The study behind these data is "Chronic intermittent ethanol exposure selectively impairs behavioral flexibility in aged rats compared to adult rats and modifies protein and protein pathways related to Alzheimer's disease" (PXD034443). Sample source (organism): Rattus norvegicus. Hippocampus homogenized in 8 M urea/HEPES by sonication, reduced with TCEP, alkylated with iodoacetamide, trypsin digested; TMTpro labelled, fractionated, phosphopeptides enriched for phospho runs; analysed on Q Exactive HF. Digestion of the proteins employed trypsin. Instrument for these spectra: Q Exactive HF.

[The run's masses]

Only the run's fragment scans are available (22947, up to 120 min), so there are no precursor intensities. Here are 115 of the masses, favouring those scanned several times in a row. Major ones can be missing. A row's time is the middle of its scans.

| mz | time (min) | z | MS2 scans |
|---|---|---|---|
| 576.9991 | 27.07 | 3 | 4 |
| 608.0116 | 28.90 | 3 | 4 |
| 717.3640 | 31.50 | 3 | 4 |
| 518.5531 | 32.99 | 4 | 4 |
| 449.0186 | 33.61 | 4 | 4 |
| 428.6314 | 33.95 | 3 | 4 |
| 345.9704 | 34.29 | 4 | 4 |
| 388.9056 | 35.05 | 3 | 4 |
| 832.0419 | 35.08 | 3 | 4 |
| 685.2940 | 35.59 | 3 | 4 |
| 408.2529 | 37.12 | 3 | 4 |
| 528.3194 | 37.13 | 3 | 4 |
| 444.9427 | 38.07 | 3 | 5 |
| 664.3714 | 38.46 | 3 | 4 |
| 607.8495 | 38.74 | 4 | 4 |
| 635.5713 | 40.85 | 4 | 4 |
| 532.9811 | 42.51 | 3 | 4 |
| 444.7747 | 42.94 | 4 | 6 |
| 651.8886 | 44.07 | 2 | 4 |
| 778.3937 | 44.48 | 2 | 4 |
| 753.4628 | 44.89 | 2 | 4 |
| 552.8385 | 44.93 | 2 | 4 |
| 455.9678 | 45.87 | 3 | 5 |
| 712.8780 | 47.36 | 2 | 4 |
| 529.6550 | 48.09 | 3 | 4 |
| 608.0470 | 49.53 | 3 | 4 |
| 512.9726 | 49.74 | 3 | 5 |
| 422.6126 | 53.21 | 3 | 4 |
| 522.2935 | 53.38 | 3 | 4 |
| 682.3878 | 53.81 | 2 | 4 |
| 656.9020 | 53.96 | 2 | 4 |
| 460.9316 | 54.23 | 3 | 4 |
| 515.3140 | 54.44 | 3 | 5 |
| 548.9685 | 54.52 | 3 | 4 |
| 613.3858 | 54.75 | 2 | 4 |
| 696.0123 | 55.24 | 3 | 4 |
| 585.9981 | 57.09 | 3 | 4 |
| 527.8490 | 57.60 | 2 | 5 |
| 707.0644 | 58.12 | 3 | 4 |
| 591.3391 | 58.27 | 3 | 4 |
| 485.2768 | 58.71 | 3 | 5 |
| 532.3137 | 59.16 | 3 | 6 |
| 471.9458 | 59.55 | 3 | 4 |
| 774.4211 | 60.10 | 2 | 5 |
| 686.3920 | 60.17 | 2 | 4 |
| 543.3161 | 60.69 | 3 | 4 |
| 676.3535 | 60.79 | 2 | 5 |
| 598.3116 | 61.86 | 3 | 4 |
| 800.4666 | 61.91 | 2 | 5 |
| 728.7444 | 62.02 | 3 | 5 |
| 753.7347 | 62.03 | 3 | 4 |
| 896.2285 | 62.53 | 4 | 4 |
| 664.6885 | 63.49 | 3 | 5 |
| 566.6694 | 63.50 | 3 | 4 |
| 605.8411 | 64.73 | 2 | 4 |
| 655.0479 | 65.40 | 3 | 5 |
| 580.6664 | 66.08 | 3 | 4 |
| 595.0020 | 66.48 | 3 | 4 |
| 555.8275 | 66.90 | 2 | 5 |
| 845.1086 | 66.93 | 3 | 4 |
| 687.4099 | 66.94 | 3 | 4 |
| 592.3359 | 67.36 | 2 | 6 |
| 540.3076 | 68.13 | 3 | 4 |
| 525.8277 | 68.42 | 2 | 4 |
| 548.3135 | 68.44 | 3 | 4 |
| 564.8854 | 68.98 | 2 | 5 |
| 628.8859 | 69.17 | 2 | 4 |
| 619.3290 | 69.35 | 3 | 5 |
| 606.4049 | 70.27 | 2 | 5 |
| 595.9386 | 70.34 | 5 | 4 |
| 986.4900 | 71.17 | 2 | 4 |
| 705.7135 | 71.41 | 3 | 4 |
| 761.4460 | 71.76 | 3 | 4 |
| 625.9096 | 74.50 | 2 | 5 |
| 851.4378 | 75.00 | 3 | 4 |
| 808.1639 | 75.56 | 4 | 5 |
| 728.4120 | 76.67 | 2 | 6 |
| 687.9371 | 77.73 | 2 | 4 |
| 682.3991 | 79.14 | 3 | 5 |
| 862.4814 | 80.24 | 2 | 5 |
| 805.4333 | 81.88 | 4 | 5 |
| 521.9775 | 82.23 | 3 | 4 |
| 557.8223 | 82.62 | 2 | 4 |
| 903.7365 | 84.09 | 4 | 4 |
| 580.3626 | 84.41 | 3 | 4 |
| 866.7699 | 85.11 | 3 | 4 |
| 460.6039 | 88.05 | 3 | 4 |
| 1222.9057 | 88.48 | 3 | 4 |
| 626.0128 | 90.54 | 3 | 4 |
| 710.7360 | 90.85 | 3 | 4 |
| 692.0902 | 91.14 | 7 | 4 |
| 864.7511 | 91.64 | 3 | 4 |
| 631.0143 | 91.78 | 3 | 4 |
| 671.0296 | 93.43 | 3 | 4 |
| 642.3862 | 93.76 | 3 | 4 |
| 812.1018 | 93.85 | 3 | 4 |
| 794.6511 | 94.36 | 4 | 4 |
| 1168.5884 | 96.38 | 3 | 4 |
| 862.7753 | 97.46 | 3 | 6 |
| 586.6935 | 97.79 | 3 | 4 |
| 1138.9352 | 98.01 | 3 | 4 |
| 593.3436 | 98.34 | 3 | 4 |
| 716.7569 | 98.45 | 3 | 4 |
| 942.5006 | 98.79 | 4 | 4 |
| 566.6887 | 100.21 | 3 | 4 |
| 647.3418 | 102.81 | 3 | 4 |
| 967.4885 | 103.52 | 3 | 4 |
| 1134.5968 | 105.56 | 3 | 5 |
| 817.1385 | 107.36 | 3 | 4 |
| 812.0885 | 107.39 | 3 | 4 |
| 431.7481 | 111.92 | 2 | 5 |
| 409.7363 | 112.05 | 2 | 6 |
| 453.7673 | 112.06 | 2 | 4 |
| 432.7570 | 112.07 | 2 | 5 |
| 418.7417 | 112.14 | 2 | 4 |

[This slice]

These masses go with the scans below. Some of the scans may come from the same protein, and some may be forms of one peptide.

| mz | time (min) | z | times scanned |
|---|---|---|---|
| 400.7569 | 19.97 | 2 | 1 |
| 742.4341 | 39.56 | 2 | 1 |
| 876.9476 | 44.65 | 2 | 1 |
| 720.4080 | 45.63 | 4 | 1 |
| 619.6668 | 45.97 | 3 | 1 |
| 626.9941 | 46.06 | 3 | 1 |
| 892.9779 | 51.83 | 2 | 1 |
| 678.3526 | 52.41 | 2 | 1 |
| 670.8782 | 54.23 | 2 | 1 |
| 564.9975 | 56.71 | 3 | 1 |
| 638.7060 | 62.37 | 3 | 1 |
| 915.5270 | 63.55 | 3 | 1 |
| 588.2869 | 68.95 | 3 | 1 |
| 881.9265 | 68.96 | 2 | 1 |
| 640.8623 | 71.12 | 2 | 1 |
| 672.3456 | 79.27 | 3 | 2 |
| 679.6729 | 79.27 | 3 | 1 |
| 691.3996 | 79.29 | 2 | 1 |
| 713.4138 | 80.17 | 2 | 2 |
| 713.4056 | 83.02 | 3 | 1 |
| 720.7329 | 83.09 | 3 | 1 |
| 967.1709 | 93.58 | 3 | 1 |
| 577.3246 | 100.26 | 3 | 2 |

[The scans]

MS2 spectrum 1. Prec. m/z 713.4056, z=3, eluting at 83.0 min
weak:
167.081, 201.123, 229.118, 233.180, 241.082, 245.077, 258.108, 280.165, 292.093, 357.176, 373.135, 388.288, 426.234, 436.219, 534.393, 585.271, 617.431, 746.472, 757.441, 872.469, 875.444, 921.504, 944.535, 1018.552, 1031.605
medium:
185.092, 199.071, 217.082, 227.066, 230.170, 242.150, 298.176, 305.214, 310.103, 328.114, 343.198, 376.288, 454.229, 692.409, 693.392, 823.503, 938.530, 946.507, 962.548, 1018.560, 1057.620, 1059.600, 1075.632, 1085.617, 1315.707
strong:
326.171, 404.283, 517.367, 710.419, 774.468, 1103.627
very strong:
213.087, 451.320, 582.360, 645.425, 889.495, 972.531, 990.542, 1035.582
Best candidate: [TMTpro]-VLQEDTLPDLQMK[TMTpro]
Assignment confidence: almost certain, 99%
Alternatives: nothing close
Source protein: Basigin (Bsg, P26453)
Labelled peaks: 451.320 = y(1) +K[TMTpro], 582.360 = y(2) +M, 710.419 = y(3) +Q, 823.503 = y(4) +L, 938.530 = y(5) +D, 1035.582 = y(6) +P, 404.283 = b(1) +[TMTpro]-V, 517.367 = b(2) +L, 645.425 = b(3) +Q, 774.468 = b(4) +E, 889.495 = b(5) +D, 990.542 = b(6) +T, 1103.627 = b(7) +L, 1315.707 = b(9) +PD, 692.409 = y(3)-18, 693.392 = y(3)-17, 921.504 = y(5)-17, 1018.560 = y(6)-17, 757.441 = b(4)-17, 872.469 = b(5)-17, 972.531 = b(6)-18, 1085.617 = b(7)-18, 376.288 = a(1), 617.431 = a(3), 746.472 = a(4), 962.548 = a(6), 1075.632 = a(7), 185.092 = int. PD-28, 199.071 = int. DT-18, 201.123 = int. DL-28, 213.087 = int. PD, 217.082 = int. DT, 227.066 = int. ED-18, 229.118 = int. DL, 242.150 = int. LQ, 245.077 = int. ED, 258.108 = int. QE, 326.171 = int. LPD, 357.176 = int. DLQ, 373.135 = int. QED, 454.229 = int. PDLQ, 585.271 = int. PDLQM, 305.214 = cleaved tag

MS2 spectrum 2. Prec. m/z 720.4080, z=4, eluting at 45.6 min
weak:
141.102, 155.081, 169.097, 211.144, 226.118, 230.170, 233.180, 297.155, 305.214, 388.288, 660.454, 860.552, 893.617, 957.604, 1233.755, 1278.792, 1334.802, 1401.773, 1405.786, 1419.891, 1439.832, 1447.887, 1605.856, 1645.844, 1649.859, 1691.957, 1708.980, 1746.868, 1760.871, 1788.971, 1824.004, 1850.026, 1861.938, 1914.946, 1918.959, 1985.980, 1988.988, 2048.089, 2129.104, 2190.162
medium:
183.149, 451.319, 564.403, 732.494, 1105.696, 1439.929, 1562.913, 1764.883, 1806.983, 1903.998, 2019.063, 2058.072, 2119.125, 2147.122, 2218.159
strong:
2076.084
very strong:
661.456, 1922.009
Best candidate: [TMTpro]-RK[TMTpro]PDQTLDEDDPGAAPLK[TMTpro]
Assignment confidence: almost certain, 99%
Alternatives: nothing close
Source protein: Basigin (Bsg, P26453)
Labelled peaks: 451.319 = y(1) +K[TMTpro], 564.403 = y(2) +L, 661.456 = y(3) +P, 732.494 = y(4) +A, 860.552 = y(6) +GA, 957.604 = y(7) +P, 1985.980 = y(16), 893.617 = b(2) +[TMTpro]-RK[TMTpro], 1105.696 = b(4) +PD, 1233.755 = b(5) +Q, 1334.802 = b(6) +T, 1447.887 = b(7) +L, 1562.913 = b(8) +D, 1691.957 = b(9) +E, 1806.983 = b(10) +D, 1922.009 = b(11) +D, 2019.063 = b(12) +P, 2076.084 = b(13) +G, 2147.122 = b(14) +A, 2218.159 = b(15) +A, 1788.971 = b(10)-18, 1903.998 = b(11)-18, 2058.072 = b(13)-18, 2129.104 = b(14)-18, 1419.891 = a(7), 2048.089 = a(13), 2119.125 = a(14), 2190.162 = a(15), 141.102 = int. AP-28, 155.081 = int. PG, 169.097 = int. AP, 183.149 = int. PL-28, 211.144 = int. PL, 226.118 = int. PGA, 297.155 = int. PGAA, 305.214 = cleaved tag

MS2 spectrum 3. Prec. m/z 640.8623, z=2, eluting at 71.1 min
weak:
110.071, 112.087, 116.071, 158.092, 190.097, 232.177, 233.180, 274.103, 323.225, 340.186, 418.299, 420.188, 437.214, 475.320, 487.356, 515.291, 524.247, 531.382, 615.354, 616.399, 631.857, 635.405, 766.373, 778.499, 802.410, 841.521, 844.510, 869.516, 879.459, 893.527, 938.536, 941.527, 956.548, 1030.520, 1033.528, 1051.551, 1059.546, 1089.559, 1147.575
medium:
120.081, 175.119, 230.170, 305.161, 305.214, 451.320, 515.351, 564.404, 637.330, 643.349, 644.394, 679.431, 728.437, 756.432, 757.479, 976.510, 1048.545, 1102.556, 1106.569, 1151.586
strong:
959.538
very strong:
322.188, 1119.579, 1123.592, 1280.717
Best candidate: [TMTpro]-PLELSDFR
Assignment confidence: almost certain, 99%
Alternatives: nothing close
Source protein: Lamina-associated polypeptide 2, isoform beta (Tmpo, Q62733)
Labelled peaks: 175.119 = y(1) +R, 322.188 = y(2) +F, 437.214 = y(3) +D, 524.247 = y(4) +S, 637.330 = y(5) +L, 766.373 = y(6) +E, 879.459 = y(7) +L, 515.351 = b(2) +[TMTpro]-PL, 644.394 = b(3) +E, 757.479 = b(4) +L, 844.510 = b(5) +S, 959.538 = b(6) +D, 158.092 = y(1)-17, 305.161 = y(2)-17, 420.188 = y(3)-17, 941.527 = b(6)-18, 487.356 = a(2), 616.399 = a(3), 631.857 = precursor-18^2, 1280.717 = precursor, 112.087 = imm(R-17), 120.081 = imm(F), 305.214 = cleaved tag

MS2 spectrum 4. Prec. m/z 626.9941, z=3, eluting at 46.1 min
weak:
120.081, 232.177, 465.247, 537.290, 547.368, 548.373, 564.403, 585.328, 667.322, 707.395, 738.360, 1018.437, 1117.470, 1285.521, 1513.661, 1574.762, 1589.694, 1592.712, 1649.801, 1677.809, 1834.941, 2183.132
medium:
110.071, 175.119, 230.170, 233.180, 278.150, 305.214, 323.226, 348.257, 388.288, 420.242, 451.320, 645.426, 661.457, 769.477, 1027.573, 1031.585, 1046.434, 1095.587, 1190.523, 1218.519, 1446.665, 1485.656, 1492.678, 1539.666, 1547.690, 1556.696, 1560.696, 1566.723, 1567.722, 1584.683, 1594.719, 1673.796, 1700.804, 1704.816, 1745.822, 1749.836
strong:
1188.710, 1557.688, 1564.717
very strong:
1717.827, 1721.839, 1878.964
Best candidate: [TMTpro]-C[Carbamidomethyl]GVC[Carbamidomethyl]NEATPIK[TMTpro] with a sodium ion in place of a proton (+21.982 Da) (unlocalised)
Assignment confidence: about even, 40%
Alternatives: nothing close
Source protein: Type 1 phosphatidylinositol 4,5-bisphosphate 4-phosphatase (Pip4p1, Q5PPM8), if the peptide is right
Labelled peaks: 451.320 = y(1) +K[TMTpro], 564.403 = y(2) +I, 661.457 = y(3) +P, 465.247 = b(1) +[TMTpro]-C[Carbamidomethyl], 1046.434 = b(6), 1117.470 = b(7) +A, 1218.519 = b(8) +T, 1018.437 = a(6), 1190.523 = a(8), 1878.964 = precursor, 305.214 = cleaved tag

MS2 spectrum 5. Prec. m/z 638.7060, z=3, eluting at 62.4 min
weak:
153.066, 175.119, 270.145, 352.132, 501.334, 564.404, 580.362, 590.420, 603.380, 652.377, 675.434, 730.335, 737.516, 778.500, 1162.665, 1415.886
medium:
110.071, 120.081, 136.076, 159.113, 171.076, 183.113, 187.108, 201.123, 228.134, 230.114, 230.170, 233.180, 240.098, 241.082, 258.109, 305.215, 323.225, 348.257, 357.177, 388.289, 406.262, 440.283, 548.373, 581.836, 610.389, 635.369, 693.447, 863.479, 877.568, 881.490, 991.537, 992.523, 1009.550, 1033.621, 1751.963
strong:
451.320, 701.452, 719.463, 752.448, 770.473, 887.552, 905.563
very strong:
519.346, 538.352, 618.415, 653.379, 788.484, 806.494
Best candidate: [TMTpro]-TIVTSVQEVDSK[TMTpro]
Assignment confidence: almost certain, 99%
Alternatives: nothing close
Source protein: Basigin (Bsg, P26453)
Labelled peaks: 451.320 = y(1) +K[TMTpro], 538.352 = y(2) +S, 653.379 = y(3) +D, 752.448 = y(4) +V, 881.490 = y(5) +E, 1009.550 = y(6) +Q, 406.262 = b(1) +[TMTpro]-T, 519.346 = b(2) +I, 618.415 = b(3) +V, 719.463 = b(4) +T, 806.494 = b(5) +S, 905.563 = b(6) +V, 1033.621 = b(7) +Q, 1162.665 = b(8) +E, 635.369 = y(3)-18, 863.479 = y(5)-18, 991.537 = y(6)-18, 992.523 = y(6)-17, 501.334 = b(2)-18, 701.452 = b(4)-18, 788.484 = b(5)-18, 887.552 = b(6)-18, 590.420 = a(3), 778.500 = a(5), 877.568 = a(6), 159.113 = int. SV-28, 183.113 = int. VT-18, 187.108 = int. SV, 201.123 = int. VT, 228.134 = int. VQ, 230.114 = int. QE-28, 240.098 = int. QE-18, 258.109 = int. QE, 357.177 = int. VQE, 305.215 = cleaved tag

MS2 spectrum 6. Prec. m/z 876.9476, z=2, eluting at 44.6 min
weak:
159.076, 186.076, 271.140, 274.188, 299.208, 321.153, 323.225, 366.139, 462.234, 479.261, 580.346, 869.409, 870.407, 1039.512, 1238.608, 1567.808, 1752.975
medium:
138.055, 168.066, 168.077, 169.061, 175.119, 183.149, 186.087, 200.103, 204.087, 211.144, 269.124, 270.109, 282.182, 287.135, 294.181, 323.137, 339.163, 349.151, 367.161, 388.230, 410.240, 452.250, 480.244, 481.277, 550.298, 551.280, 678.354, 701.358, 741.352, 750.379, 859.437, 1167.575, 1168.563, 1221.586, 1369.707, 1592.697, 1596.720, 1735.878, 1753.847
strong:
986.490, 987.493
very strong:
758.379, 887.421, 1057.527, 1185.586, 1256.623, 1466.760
Best candidate: no confident match

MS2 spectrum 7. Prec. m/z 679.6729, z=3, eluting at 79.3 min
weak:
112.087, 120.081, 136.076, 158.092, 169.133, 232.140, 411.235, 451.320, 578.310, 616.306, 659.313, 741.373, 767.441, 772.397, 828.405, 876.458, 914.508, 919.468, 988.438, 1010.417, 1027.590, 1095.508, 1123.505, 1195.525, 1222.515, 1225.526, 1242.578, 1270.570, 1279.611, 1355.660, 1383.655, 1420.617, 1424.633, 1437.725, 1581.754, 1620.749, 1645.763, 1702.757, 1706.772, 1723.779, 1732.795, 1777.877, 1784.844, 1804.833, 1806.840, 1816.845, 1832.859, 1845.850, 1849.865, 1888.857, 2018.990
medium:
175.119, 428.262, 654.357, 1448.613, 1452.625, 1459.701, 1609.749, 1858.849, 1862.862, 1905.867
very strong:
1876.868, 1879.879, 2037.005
Best candidate: unknown

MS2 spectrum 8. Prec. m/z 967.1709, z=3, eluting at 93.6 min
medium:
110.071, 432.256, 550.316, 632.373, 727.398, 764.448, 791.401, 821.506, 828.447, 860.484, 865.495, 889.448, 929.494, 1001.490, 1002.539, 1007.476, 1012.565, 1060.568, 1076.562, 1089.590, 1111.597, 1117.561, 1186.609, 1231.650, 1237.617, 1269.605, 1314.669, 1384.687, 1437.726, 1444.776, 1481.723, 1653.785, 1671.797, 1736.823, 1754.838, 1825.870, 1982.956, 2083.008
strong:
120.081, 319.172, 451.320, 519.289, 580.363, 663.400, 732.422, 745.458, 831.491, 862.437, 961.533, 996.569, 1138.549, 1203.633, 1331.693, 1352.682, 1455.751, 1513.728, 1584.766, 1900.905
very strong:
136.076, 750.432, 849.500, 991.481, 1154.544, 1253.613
Best candidate: [TMTpro]-STGLSVFN[Deamidated]GGTELQNQTDLLSLSGR
Assignment confidence: almost certain, 98%
Alternatives: nothing close
Source protein: Isoleucine--tRNA ligase, cytoplasmic (Iars1, F1LS86)
Labelled peaks: 319.172 = y(3) +SGR, 432.256 = y(4) +L, 519.289 = y(5) +S, 632.373 = y(6) +L, 745.458 = y(7) +L, 860.484 = y(8) +D, 961.533 = y(9) +T, 1089.590 = y(10) +Q, 1203.633 = y(11) +N, 1331.693 = y(12) +Q, 1444.776 = y(13) +L, 550.316 = b(3) +[TMTpro]-STG, 663.400 = b(4) +L, 750.432 = b(5) +S, 849.500 = b(6) +V, 996.569 = b(7) +F, 1111.597 = b(8) +N[Deamidated], 1186.609 = y(11)-17, 1314.669 = y(12)-17, 732.422 = b(5)-18, 831.491 = b(6)-18, 1437.726 = b(12)-18, 821.506 = a(6), 120.081 = imm(F)

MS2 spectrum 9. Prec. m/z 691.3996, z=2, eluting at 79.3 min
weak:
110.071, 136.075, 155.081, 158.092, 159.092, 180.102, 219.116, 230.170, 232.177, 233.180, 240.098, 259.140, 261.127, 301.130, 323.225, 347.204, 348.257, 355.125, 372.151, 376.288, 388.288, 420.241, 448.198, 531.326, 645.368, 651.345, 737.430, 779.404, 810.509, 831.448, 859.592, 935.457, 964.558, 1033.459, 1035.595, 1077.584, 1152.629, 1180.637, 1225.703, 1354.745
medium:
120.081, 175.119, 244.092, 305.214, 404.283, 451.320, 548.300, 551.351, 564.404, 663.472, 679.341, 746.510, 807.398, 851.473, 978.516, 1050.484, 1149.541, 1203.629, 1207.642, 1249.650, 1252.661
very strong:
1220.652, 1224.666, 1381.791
Best candidate: [TMTpro]-VFWNLAATR
Assignment confidence: almost certain, 99%
Alternatives: nothing close
Source protein: Protein CLN8 (Cln8, Q6AYM9)
Labelled peaks: 175.119 = y(1) +R, 347.204 = y(3) +AT, 531.326 = y(5) +LA, 645.368 = y(6) +N, 831.448 = y(7) +W, 978.516 = y(8) +F, 404.283 = b(1) +[TMTpro]-V, 551.351 = b(2) +F, 737.430 = b(3) +W, 851.473 = b(4) +N, 964.558 = b(5) +L, 1035.595 = b(6) +A, 158.092 = y(1)-17, 259.140 = y(2)-17, 376.288 = a(1), 1381.791 = precursor, 120.081 = imm(F), 159.092 = imm(W), 305.214 = cleaved tag

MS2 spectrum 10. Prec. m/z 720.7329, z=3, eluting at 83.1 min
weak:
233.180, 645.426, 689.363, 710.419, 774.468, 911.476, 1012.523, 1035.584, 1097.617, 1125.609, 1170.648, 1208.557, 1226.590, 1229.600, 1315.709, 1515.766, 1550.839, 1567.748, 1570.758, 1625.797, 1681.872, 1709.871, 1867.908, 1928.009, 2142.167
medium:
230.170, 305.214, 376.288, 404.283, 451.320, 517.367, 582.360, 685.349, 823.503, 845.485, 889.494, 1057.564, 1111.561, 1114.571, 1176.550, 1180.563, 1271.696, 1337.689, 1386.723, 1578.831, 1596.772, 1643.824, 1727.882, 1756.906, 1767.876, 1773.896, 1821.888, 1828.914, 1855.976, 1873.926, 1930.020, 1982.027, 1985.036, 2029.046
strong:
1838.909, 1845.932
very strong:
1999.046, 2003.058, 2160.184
Against scan 1, this peptide measures about 21.98 Da heavier. Recurring here: scan 1's b(2), b(3), b(4), b(5), y(1), y(2), y(3) and y(4). Shifted by that mass: scan 1's b(9) to 1337.689, y(6) to 1057.564.
Best candidate: [TMTpro]-VLQEDTLPDLQMK[TMTpro], carrying a sodium ion in place of a proton (+21.982 Da) at an undetermined site
Assignment confidence: highly likely, 90%
Alternatives: nothing close
Source protein: Basigin (Bsg, P26453)
Labelled peaks: 451.320 = y(1) +K[TMTpro], 582.360 = y(2) +M, 710.419 = y(3) +Q, 823.503 = y(4) +L, 1057.564 = y(6) +PD[Cation:Na], 1170.648 = y(7) +L, 1271.696 = y(8) +T, 1386.723 = y(9) +D, 1515.766 = y(10) +E, 1643.824 = y(11) +Q, 1756.906 = y(12) +L, 404.283 = b(1) +[TMTpro]-V, 517.367 = b(2) +L, 645.426 = b(3) +Q, 774.468 = b(4) +E, 889.494 = b(5) +D, 1337.689 = b(9), 1578.831 = b(11) +LQ, 1709.871 = b(12) +M, 685.349 = y(9)-17^2, 376.288 = a(1), 1550.839 = a(11), 1681.872 = a(12), 2160.184 = precursor, 305.214 = cleaved tag

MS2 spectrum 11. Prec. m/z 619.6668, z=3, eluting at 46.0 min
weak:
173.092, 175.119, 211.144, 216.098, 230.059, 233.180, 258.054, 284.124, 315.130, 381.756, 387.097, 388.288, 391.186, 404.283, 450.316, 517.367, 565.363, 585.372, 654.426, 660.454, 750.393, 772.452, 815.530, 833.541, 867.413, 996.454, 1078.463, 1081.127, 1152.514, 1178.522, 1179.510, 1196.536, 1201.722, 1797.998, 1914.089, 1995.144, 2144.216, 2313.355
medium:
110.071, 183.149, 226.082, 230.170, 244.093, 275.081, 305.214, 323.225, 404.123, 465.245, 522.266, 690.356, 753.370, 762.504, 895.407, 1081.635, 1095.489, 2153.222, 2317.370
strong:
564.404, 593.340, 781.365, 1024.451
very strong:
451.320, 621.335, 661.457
Best candidate: [TMTpro]-C[Carbamidomethyl]GVC[Carbamidomethyl]NEATPIK[TMTpro]
Assignment confidence: almost certain, 99%
Alternatives: nothing close
Source protein: Type 1 phosphatidylinositol 4,5-bisphosphate 4-phosphatase (Pip4p1, Q5PPM8)
Labelled peaks: 451.320 = y(1) +K[TMTpro], 564.404 = y(2) +I, 661.457 = y(3) +P, 762.504 = y(4) +T, 381.756 = y(4)^2, 833.541 = y(5) +A, 465.245 = b(1) +[TMTpro]-C[Carbamidomethyl], 522.266 = b(2) +G, 621.335 = b(3) +V, 781.365 = b(4) +C[Carbamidomethyl], 895.407 = b(5) +N, 1024.451 = b(6) +E, 1095.489 = b(7) +A, 1196.536 = b(8) +T, 815.530 = y(5)-18, 1078.463 = b(7)-17, 1178.522 = b(8)-18, 1179.510 = b(8)-17, 593.340 = a(3), 753.370 = a(4), 867.413 = a(5), 996.454 = a(6), 173.092 = int. AT, 183.149 = int. PI-28, 211.144 = int. PI, 216.098 = int. NE-28, 226.082 = int. NE-18, 244.093 = int. NE, 275.081 = int. C[Carbamidomethyl]N, 315.130 = int. NEA, 404.123 = int. C[Carbamidomethyl]NE, 305.214 = cleaved tag

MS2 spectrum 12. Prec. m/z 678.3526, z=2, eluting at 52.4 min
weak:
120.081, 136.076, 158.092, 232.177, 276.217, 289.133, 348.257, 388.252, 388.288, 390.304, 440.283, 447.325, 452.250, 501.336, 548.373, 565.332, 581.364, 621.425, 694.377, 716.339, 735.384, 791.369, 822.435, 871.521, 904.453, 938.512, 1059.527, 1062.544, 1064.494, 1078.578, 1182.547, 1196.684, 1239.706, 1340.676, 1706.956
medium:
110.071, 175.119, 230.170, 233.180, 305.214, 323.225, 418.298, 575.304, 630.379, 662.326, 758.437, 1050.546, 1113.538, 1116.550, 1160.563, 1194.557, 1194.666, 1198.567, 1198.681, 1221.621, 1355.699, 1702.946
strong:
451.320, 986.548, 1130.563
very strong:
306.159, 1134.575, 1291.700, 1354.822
Best candidate: [TMTpro]-M[Oxidation]LEQLDMR
Assignment confidence: almost certain, 99%
Alternatives: nothing close
Source protein: Spliceosome RNA helicase Ddx39b (Ddx39b, Q63413) (or a close relative)
Labelled peaks: 175.119 = y(1) +R, 306.159 = y(2) +M, 662.326 = y(5) +QLD, 791.369 = y(6) +E, 904.453 = y(7) +L, 452.250 = b(1) +[TMTpro]-M[Oxidation], 565.332 = b(2) +L, 694.377 = b(3) +E, 822.435 = b(4) +Q, 1050.546 = b(6) +LD, 158.092 = y(1)-17, 289.133 = y(2)-17, 501.336 = b(2)-64, 630.379 = b(3)-64, 758.437 = b(4)-64, 871.521 = b(5)-64, 986.548 = b(6)-64, 1355.699 = precursor, 305.214 = cleaved tag

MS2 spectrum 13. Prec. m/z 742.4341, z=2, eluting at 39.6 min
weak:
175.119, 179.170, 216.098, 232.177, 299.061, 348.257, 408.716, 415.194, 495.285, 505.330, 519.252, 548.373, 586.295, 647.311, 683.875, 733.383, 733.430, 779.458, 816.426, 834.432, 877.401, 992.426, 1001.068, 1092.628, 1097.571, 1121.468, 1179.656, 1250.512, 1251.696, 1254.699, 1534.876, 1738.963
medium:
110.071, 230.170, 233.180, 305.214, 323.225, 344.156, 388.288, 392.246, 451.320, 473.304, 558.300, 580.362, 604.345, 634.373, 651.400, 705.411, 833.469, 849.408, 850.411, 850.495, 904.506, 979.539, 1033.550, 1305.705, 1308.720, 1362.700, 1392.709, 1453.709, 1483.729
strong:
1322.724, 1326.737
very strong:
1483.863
Best candidate: [TMTpro]-SLEAQAEK[TMTpro]
Assignment confidence: almost certain, 99%
Alternatives: nothing close
Source protein: Tropomyosin alpha-1 chain (Tpm1, P04692) (or a close relative)
Labelled peaks: 451.320 = y(1) +K[TMTpro], 580.362 = y(2) +E, 651.400 = y(3) +A, 779.458 = y(4) +Q, 850.495 = y(5) +A, 979.539 = y(6) +E, 1092.628 = y(7) +L, 392.246 = b(1) +[TMTpro]-S, 505.330 = b(2) +L, 634.373 = b(3) +E, 705.411 = b(4) +A, 833.469 = b(5) +Q, 904.506 = b(6) +A, 1033.550 = b(7) +E, 733.430 = precursor-18^2, 1483.863 = precursor, 305.214 = cleaved tag

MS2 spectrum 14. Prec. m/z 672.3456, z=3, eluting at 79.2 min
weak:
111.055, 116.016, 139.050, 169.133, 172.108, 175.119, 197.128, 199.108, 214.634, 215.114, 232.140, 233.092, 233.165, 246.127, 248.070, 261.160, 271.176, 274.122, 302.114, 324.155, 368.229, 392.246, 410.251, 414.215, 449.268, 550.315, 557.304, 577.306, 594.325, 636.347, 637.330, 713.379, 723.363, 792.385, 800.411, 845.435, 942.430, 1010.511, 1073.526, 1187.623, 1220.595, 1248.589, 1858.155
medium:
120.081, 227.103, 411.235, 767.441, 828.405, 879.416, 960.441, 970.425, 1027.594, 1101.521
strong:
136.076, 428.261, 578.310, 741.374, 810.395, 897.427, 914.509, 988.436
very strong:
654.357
Best candidate: [TMTpro]-SGEYSC[Carbamidomethyl]IFLPEPVGR
Assignment confidence: almost certain, 99%
Alternatives: nothing close
Source protein: Basigin (Bsg, P26453)
Labelled peaks: 175.119 = y(1) +R, 232.140 = y(2) +G, 428.261 = y(4) +PV, 214.634 = y(4)^2, 557.304 = y(5) +E, 654.357 = y(6) +P, 767.441 = y(7) +L, 914.509 = y(8) +F, 1027.594 = y(9) +I, 1187.623 = y(10) +C[Carbamidomethyl], 392.246 = b(1) +[TMTpro]-S, 449.268 = b(2) +G, 578.310 = b(3) +E, 741.374 = b(4) +Y, 828.405 = b(5) +S, 988.436 = b(6) +C[Carbamidomethyl], 1101.521 = b(7) +I, 1248.589 = b(8) +F, 215.114 = y(2)-17, 410.251 = y(4)-18, 411.235 = y(4)-17, 636.347 = y(6)-18, 637.330 = y(6)-17, 723.363 = b(4)-18, 810.395 = b(5)-18, 970.425 = b(6)-18, 550.315 = a(3), 713.379 = a(4), 800.411 = a(5), 960.441 = a(6), 1073.526 = a(7), 1220.595 = a(8), 169.133 = int. PV-28, 197.128 = int. PV, 199.108 = int. PE-28, 227.103 = int. PE, 233.165 = int. IF-28, 246.127 = int. C[Carbamidomethyl]I-28, 248.070 = int. SC[Carbamidomethyl], 261.160 = int. IF, 274.122 = int. C[Carbamidomethyl]I, 324.155 = int. PEP, 120.081 = imm(F), 136.076 = imm(Y)

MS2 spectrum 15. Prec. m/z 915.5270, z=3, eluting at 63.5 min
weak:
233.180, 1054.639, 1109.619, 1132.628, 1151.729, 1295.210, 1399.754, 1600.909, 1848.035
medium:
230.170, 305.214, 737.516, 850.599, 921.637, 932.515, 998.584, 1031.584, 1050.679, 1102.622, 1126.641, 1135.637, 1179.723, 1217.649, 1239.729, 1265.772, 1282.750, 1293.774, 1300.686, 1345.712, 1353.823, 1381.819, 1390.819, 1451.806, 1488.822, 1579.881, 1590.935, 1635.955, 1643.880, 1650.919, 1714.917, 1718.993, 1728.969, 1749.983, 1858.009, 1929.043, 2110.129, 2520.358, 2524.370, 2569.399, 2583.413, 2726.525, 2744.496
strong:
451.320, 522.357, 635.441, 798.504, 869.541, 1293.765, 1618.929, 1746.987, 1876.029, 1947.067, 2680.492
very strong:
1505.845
Best candidate: [TMTpro]-K[TMTpro]LAEENPDLQEAYIAK[TMTpro]
Assignment confidence: almost certain, 99%
Alternatives: nothing close
Source protein: Ganglioside-induced differentiation-associated protein 1 (Gdap1, D4A5X7)
Labelled peaks: 451.320 = y(1) +K[TMTpro], 522.357 = y(2) +A, 635.441 = y(3) +I, 798.504 = y(4) +Y, 869.541 = y(5) +A, 998.584 = y(6) +E, 1126.641 = y(7) +Q, 1239.729 = y(8) +L, 1451.806 = y(10) +PD, 737.516 = b(1) +[TMTpro]-K[TMTpro], 850.599 = b(2) +L, 921.637 = b(3) +A, 1050.679 = b(4) +E, 1179.723 = b(5) +E, 1293.765 = b(6) +N, 1390.819 = b(7) +P, 1505.845 = b(8) +D, 1618.929 = b(9) +L, 1746.987 = b(10) +Q, 1876.029 = b(11) +E, 1947.067 = b(12) +A, 2110.129 = b(13) +Y, 1109.619 = y(7)-17, 1488.822 = b(8)-17, 1600.909 = b(9)-18, 1728.969 = b(10)-18, 1858.009 = b(11)-18, 1929.043 = b(12)-18, 1151.729 = a(5), 1265.772 = a(6), 1590.935 = a(9), 1718.993 = a(10), 1848.035 = a(11), 305.214 = cleaved tag
Probable co-eluting peptide: [TMTpro]-K[TMTpro]TESIDVM[Oxidation]DAVGSNIVVSTR/3 at m/z 915.84, with 932.515 = y(9), 1031.584 = y(10), 1054.639 = b(4), 1102.622 = y(11), 1217.649 = y(12), 1282.750 = b(6), 1381.819 = b(7), 1643.880 = b(9), 1714.917 = b(10)

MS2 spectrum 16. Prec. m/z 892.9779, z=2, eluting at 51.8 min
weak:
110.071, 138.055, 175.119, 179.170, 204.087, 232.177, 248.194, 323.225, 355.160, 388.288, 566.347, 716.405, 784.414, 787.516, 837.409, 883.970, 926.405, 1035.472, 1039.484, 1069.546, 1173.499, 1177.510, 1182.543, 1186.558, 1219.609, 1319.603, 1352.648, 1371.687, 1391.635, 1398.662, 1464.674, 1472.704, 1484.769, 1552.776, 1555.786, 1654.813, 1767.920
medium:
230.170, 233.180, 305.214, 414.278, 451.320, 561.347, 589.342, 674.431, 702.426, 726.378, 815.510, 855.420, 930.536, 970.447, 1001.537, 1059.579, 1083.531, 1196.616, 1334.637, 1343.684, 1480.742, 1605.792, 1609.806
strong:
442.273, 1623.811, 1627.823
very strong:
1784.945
Best candidate: [TMTpro]-HFILDEC[Carbamidomethyl]DK[TMTpro]
Assignment confidence: almost certain, 99%
Alternatives: nothing close
Source protein: Spliceosome RNA helicase Ddx39b (Ddx39b, Q63413)
Labelled peaks: 451.320 = y(1) +K[TMTpro], 566.347 = y(2) +D, 726.378 = y(3) +C[Carbamidomethyl], 855.420 = y(4) +E, 970.447 = y(5) +D, 1083.531 = y(6) +L, 1196.616 = y(7) +I, 1343.684 = y(8) +F, 442.273 = b(1) +[TMTpro]-H, 589.342 = b(2) +F, 702.426 = b(3) +I, 815.510 = b(4) +L, 930.536 = b(5) +D, 1059.579 = b(6) +E, 1219.609 = b(7) +C[Carbamidomethyl], 1334.637 = b(8) +D, 837.409 = y(4)-18, 414.278 = a(1), 561.347 = a(2), 674.431 = a(3), 787.516 = a(4), 883.970 = precursor-18^2, 1784.945 = precursor, 110.071 = imm(H), 305.214 = cleaved tag

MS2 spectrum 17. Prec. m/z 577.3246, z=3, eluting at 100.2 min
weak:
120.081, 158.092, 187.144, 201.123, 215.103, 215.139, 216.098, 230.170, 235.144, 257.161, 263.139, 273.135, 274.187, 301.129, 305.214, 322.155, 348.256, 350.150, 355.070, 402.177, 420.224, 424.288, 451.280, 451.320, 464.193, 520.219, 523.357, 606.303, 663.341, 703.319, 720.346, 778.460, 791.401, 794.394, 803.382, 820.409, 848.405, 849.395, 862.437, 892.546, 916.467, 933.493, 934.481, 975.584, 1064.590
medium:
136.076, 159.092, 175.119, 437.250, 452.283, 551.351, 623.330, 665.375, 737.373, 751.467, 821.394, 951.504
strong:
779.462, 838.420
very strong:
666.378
Best candidate: [TMTpro]-FVDILTNWYVR
Assignment confidence: almost certain, 99%
Alternatives: nothing close
Source protein: Isoleucine--tRNA ligase, cytoplasmic (Iars1, F1LS86)
Labelled peaks: 175.119 = y(1) +R, 274.187 = y(2) +V, 437.250 = y(3) +Y, 623.330 = y(4) +W, 737.373 = y(5) +N, 838.420 = y(6) +T, 951.504 = y(7) +L, 1064.590 = y(8) +I, 452.283 = b(1) +[TMTpro]-F, 551.351 = b(2) +V, 666.378 = b(3) +D, 779.462 = b(4) +I, 892.546 = b(5) +L, 158.092 = y(1)-17, 257.161 = y(2)-17, 420.224 = y(3)-17, 606.303 = y(4)-17, 720.346 = y(5)-17, 820.409 = y(6)-18, 821.394 = y(6)-17, 933.493 = y(7)-18, 934.481 = y(7)-17, 975.584 = b(6)-18, 424.288 = a(1), 523.357 = a(2), 751.467 = a(4), 187.144 = int. LT-28, 215.103 = int. VD, 215.139 = int. LT, 216.098 = int. TN, 235.144 = int. YV-28, 263.139 = int. YV, 273.135 = int. NW-28, 301.129 = int. NW, 322.155 = int. WY-28, 350.150 = int. WY, 402.177 = int. TNW, 464.193 = int. NWY, 120.081 = imm(F), 136.076 = imm(Y), 159.092 = imm(W), 305.214 = cleaved tag

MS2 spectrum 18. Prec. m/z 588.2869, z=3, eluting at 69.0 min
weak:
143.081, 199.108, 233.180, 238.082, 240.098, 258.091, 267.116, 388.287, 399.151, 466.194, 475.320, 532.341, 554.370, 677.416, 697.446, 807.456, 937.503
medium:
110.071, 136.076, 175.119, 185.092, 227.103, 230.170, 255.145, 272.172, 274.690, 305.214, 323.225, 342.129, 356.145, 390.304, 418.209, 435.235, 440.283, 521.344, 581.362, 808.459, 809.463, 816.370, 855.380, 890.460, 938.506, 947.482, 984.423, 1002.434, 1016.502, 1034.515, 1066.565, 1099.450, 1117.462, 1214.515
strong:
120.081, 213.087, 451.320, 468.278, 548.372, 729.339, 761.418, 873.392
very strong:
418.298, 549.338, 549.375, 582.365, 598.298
Best candidate: [TMTpro]-LMPDEGSMYYPR
Assignment confidence: almost certain, 99%
Alternatives: nothing close
Source protein: Ganglioside-induced differentiation-associated protein 1 (Gdap1, D4A5X7)
Labelled peaks: 175.119 = y(1) +R, 272.172 = y(2) +P, 435.235 = y(3) +Y, 598.298 = y(4) +Y, 729.339 = y(5) +M, 816.370 = y(6) +S, 873.392 = y(7) +G, 1002.434 = y(8) +E, 1117.462 = y(9) +D, 1214.515 = y(10) +P, 418.298 = b(1) +[TMTpro]-L, 549.338 = b(2) +M, 761.418 = b(4) +PD, 890.460 = b(5) +E, 947.482 = b(6) +G, 1034.515 = b(7) +S, 255.145 = y(2)-17, 418.209 = y(3)-17, 855.380 = y(7)-18, 984.423 = y(8)-18, 1099.450 = y(9)-18, 1016.502 = b(7)-18, 390.304 = a(1), 521.344 = a(2), 185.092 = int. PD-28, 213.087 = int. PD, 342.129 = int. PDE, 399.151 = int. PDEG, 136.076 = imm(Y), 305.214 = cleaved tag

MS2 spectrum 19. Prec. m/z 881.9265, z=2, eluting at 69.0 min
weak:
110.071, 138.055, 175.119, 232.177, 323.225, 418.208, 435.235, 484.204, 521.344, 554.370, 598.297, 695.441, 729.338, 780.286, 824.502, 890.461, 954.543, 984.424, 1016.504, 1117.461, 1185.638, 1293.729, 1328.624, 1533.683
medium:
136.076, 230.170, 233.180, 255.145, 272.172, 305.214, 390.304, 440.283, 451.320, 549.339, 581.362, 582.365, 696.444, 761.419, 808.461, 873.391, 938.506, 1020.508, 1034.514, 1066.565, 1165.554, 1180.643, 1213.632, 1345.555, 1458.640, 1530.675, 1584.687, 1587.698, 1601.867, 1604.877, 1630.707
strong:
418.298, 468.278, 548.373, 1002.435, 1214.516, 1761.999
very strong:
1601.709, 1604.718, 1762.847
Same neutral mass as scan 18, in a different charge state and at about the same time. The peaks in common include that scan's y(2), y(3), y(4), y(5), y(7), y(8), y(9) and y(10).
Best candidate: [TMTpro]-LMPDEGSMYYPR
Assignment confidence: almost certain, 99%
Alternatives: nothing close
Source protein: Ganglioside-induced differentiation-associated protein 1 (Gdap1, D4A5X7)
Labelled peaks: 175.119 = y(1) +R, 272.172 = y(2) +P, 435.235 = y(3) +Y, 598.297 = y(4) +Y, 729.338 = y(5) +M, 873.391 = y(7) +GS, 1002.435 = y(8) +E, 1117.461 = y(9) +D, 1214.516 = y(10) +P, 1345.555 = y(11) +M, 418.298 = b(1) +[TMTpro]-L, 549.339 = b(2) +M, 761.419 = b(4) +PD, 890.461 = b(5) +E, 1034.514 = b(7) +GS, 1165.554 = b(8) +M, 1328.624 = b(9) +Y, 255.145 = y(2)-17, 418.208 = y(3)-17, 984.424 = y(8)-18, 1016.504 = b(7)-18, 390.304 = a(1), 521.344 = a(2), 1762.847 = precursor, 136.076 = imm(Y), 305.214 = cleaved tag

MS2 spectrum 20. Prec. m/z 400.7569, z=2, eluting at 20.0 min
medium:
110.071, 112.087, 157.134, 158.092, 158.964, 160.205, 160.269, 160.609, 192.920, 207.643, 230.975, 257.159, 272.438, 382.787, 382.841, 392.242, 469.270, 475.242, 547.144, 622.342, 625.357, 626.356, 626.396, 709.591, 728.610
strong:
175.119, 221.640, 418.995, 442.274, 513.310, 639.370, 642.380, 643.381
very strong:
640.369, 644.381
Best candidate: no peptide assigned

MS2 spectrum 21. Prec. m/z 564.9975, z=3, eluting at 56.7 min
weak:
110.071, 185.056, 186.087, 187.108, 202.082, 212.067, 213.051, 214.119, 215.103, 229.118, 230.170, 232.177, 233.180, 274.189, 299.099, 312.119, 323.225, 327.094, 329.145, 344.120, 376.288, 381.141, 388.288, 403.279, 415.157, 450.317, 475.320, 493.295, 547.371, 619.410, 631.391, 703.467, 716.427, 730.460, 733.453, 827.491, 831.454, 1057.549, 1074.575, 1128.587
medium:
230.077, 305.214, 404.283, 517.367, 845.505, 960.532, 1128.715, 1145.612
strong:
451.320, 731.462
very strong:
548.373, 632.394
Best candidate: [TMTpro]-VLDVNDNAPK[TMTpro]
Assignment confidence: almost certain, 99%
Alternatives: nothing close
Source protein: Cadherin 11 (Cdh11, F1MAH6)
Labelled peaks: 451.320 = y(1) +K[TMTpro], 548.373 = y(2) +P, 619.410 = y(3) +A, 733.453 = y(4) +N, 404.283 = b(1) +[TMTpro]-V, 517.367 = b(2) +L, 632.394 = b(3) +D, 731.462 = b(4) +V, 845.505 = b(5) +N, 960.532 = b(6) +D, 1074.575 = b(7) +N, 1145.612 = b(8) +A, 716.427 = y(4)-17, 831.454 = y(5)-17, 827.491 = b(5)-18, 1057.549 = b(7)-17, 1128.587 = b(8)-17, 376.288 = a(1), 703.467 = a(4), 186.087 = int. NA, 187.108 = int. DV-28, 202.082 = int. ND-28, 214.119 = int. VN, 215.103 = int. DV, 229.118 = int. LD, 230.077 = int. ND, 329.145 = int. DVN, 344.120 = int. NDN, 415.157 = int. NDNA, 305.214 = cleaved tag

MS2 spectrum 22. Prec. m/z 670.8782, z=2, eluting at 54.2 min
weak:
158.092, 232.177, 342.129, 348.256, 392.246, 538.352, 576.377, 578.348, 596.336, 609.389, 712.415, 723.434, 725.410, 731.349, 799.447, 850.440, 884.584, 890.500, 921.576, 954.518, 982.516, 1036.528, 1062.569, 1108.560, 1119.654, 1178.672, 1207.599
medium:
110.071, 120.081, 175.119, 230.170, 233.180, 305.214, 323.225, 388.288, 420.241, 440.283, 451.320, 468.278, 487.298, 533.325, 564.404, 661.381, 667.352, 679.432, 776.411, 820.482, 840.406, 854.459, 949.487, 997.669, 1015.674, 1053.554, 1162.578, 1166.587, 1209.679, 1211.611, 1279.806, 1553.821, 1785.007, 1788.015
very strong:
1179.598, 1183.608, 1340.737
Best candidate: [TMTpro]-SVSFEQAIR
Assignment confidence: highly likely, 90%
Alternatives: nothing close
Source protein: KRR1 small subunit processome component (Krr1, A6IGI0)
Labelled peaks: 175.119 = y(1) +R, 487.298 = y(4) +QAI, 850.440 = y(7) +SFE, 392.246 = b(1) +[TMTpro]-S, 578.348 = b(3) +VS, 725.410 = b(4) +F, 854.459 = b(5) +E, 982.516 = b(6) +Q, 1053.554 = b(7) +A, 158.092 = y(1)-17, 1036.528 = b(7)-17, 954.518 = a(6), 120.081 = imm(F), 305.214 = cleaved tag

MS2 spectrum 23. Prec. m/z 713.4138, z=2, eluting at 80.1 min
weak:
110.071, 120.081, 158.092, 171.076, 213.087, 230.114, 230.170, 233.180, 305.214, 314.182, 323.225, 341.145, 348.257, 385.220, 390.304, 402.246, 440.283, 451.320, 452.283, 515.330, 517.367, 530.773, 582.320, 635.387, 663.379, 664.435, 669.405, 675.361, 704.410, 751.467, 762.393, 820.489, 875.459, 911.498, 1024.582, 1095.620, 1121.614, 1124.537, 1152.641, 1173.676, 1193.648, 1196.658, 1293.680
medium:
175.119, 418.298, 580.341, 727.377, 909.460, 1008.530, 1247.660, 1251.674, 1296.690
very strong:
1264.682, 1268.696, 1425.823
Best candidate: [TMTpro]-LVFSC[Carbamidomethyl]LAGVR
Assignment confidence: almost certain, 99%
Alternatives: nothing close
Source protein: Thiosulfate sulfurtransferase like domain containing 3 (Tstd3, A0ABK0LHM8)
Labelled peaks: 175.119 = y(1) +R, 402.246 = y(4) +AGV, 515.330 = y(5) +L, 675.361 = y(6) +C[Carbamidomethyl], 762.393 = y(7) +S, 909.460 = y(8) +F, 1008.530 = y(9) +V, 418.298 = b(1) +[TMTpro]-L, 517.367 = b(2) +V, 664.435 = b(3) +F, 751.467 = b(4) +S, 911.498 = b(5) +C[Carbamidomethyl], 1024.582 = b(6) +L, 1095.620 = b(7) +A, 1152.641 = b(8) +G, 158.092 = y(1)-17, 314.182 = y(3)-17, 385.220 = y(4)-17, 390.304 = a(1), 704.410 = precursor-18^2, 1425.823 = precursor, 120.081 = imm(F), 305.214 = cleaved tag

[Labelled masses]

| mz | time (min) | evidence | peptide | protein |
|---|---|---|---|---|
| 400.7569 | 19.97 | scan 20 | unlabelled | - |
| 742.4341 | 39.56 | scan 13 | [TMTpro]-SLEAQAEK[TMTpro] | Tpm1 (or a close relative) |
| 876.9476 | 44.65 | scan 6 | unlabelled | - |
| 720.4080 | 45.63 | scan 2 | [TMTpro]-RK[TMTpro]PDQTLDEDDPGAAPLK[TMTpro] | Bsg |
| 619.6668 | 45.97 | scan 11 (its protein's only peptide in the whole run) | [TMTpro]-C[Carbamidomethyl]GVC[Carbamidomethyl]NEATPIK[TMTpro] | Pip4p1 (rests on one peptide) |
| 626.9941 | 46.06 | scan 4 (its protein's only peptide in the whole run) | [TMTpro]-C[Carbamidomethyl]GVC[Carbamidomethyl]NEATPIK[TMTpro] plus a sodium ion in place of a proton (+21.982 Da), site not determined (only a guess) | Pip4p1, if the peptide is right (rests on one peptide) |
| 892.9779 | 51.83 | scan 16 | [TMTpro]-HFILDEC[Carbamidomethyl]DK[TMTpro] | Ddx39b |
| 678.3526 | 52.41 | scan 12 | [TMTpro]-M[Oxidation]LEQLDMR | Ddx39b (or a close relative) |
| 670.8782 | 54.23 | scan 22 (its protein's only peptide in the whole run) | [TMTpro]-SVSFEQAIR | Krr1 (rests on one peptide) |
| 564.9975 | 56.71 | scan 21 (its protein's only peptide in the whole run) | [TMTpro]-VLDVNDNAPK[TMTpro] | Cdh11 (rests on one peptide) |
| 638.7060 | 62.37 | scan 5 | [TMTpro]-TIVTSVQEVDSK[TMTpro] | Bsg |
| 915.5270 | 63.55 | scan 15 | [TMTpro]-K[TMTpro]LAEENPDLQEAYIAK[TMTpro] | Gdap1 |
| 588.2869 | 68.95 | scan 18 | [TMTpro]-LMPDEGSMYYPR | Gdap1 |
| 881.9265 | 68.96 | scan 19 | [TMTpro]-LMPDEGSMYYPR | Gdap1 |
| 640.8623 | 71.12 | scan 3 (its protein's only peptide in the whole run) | [TMTpro]-PLELSDFR | Tmpo (rests on one peptide) |
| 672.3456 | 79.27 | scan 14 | [TMTpro]-SGEYSC[Carbamidomethyl]IFLPEPVGR | Bsg |
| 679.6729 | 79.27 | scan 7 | unlabelled | - |
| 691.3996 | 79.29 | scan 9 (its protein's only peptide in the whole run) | [TMTpro]-VFWNLAATR | Cln8 (rests on one peptide) |
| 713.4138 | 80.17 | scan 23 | [TMTpro]-LVFSC[Carbamidomethyl]LAGVR | Tstd3 |
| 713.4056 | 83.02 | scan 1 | [TMTpro]-VLQEDTLPDLQMK[TMTpro] | Bsg |
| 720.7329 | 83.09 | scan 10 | [TMTpro]-VLQEDTLPDLQMK[TMTpro] plus a sodium ion in place of a proton (+21.982 Da), site not determined | Bsg |
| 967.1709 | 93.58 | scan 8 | [TMTpro]-STGLSVFN[Deamidated]GGTELQNQTDLLSLSGR | Iars1 |
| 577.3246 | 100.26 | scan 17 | [TMTpro]-FVDILTNWYVR | Iars1 |

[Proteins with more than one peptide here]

- Scans 1, 2, 5, 10 and 14: 4 peptides of Basigin (Bsg, P26453). These scans cover residues 141-152, 177-189, 198-212 and 352-369 of its 388 residues.
- Scans 8 and 17: 2 peptides of Isoleucine--tRNA ligase, cytoplasmic (Iars1, F1LS86). These scans cover residues 726-736 and 1126-1150 of its 1262 residues.
- Scans 12 and 16: 2 peptides of Spliceosome RNA helicase Ddx39b (Ddx39b, Q63413). These scans cover residues 192-208 of its 428 residues. 1 of the peptides could also come from a close relative.
- Scans 15, 18 and 19: 2 peptides of Ganglioside-induced differentiation-associated protein 1 (Gdap1, D4A5X7). These scans cover residues 173-184 and 237-252 of its 422 residues.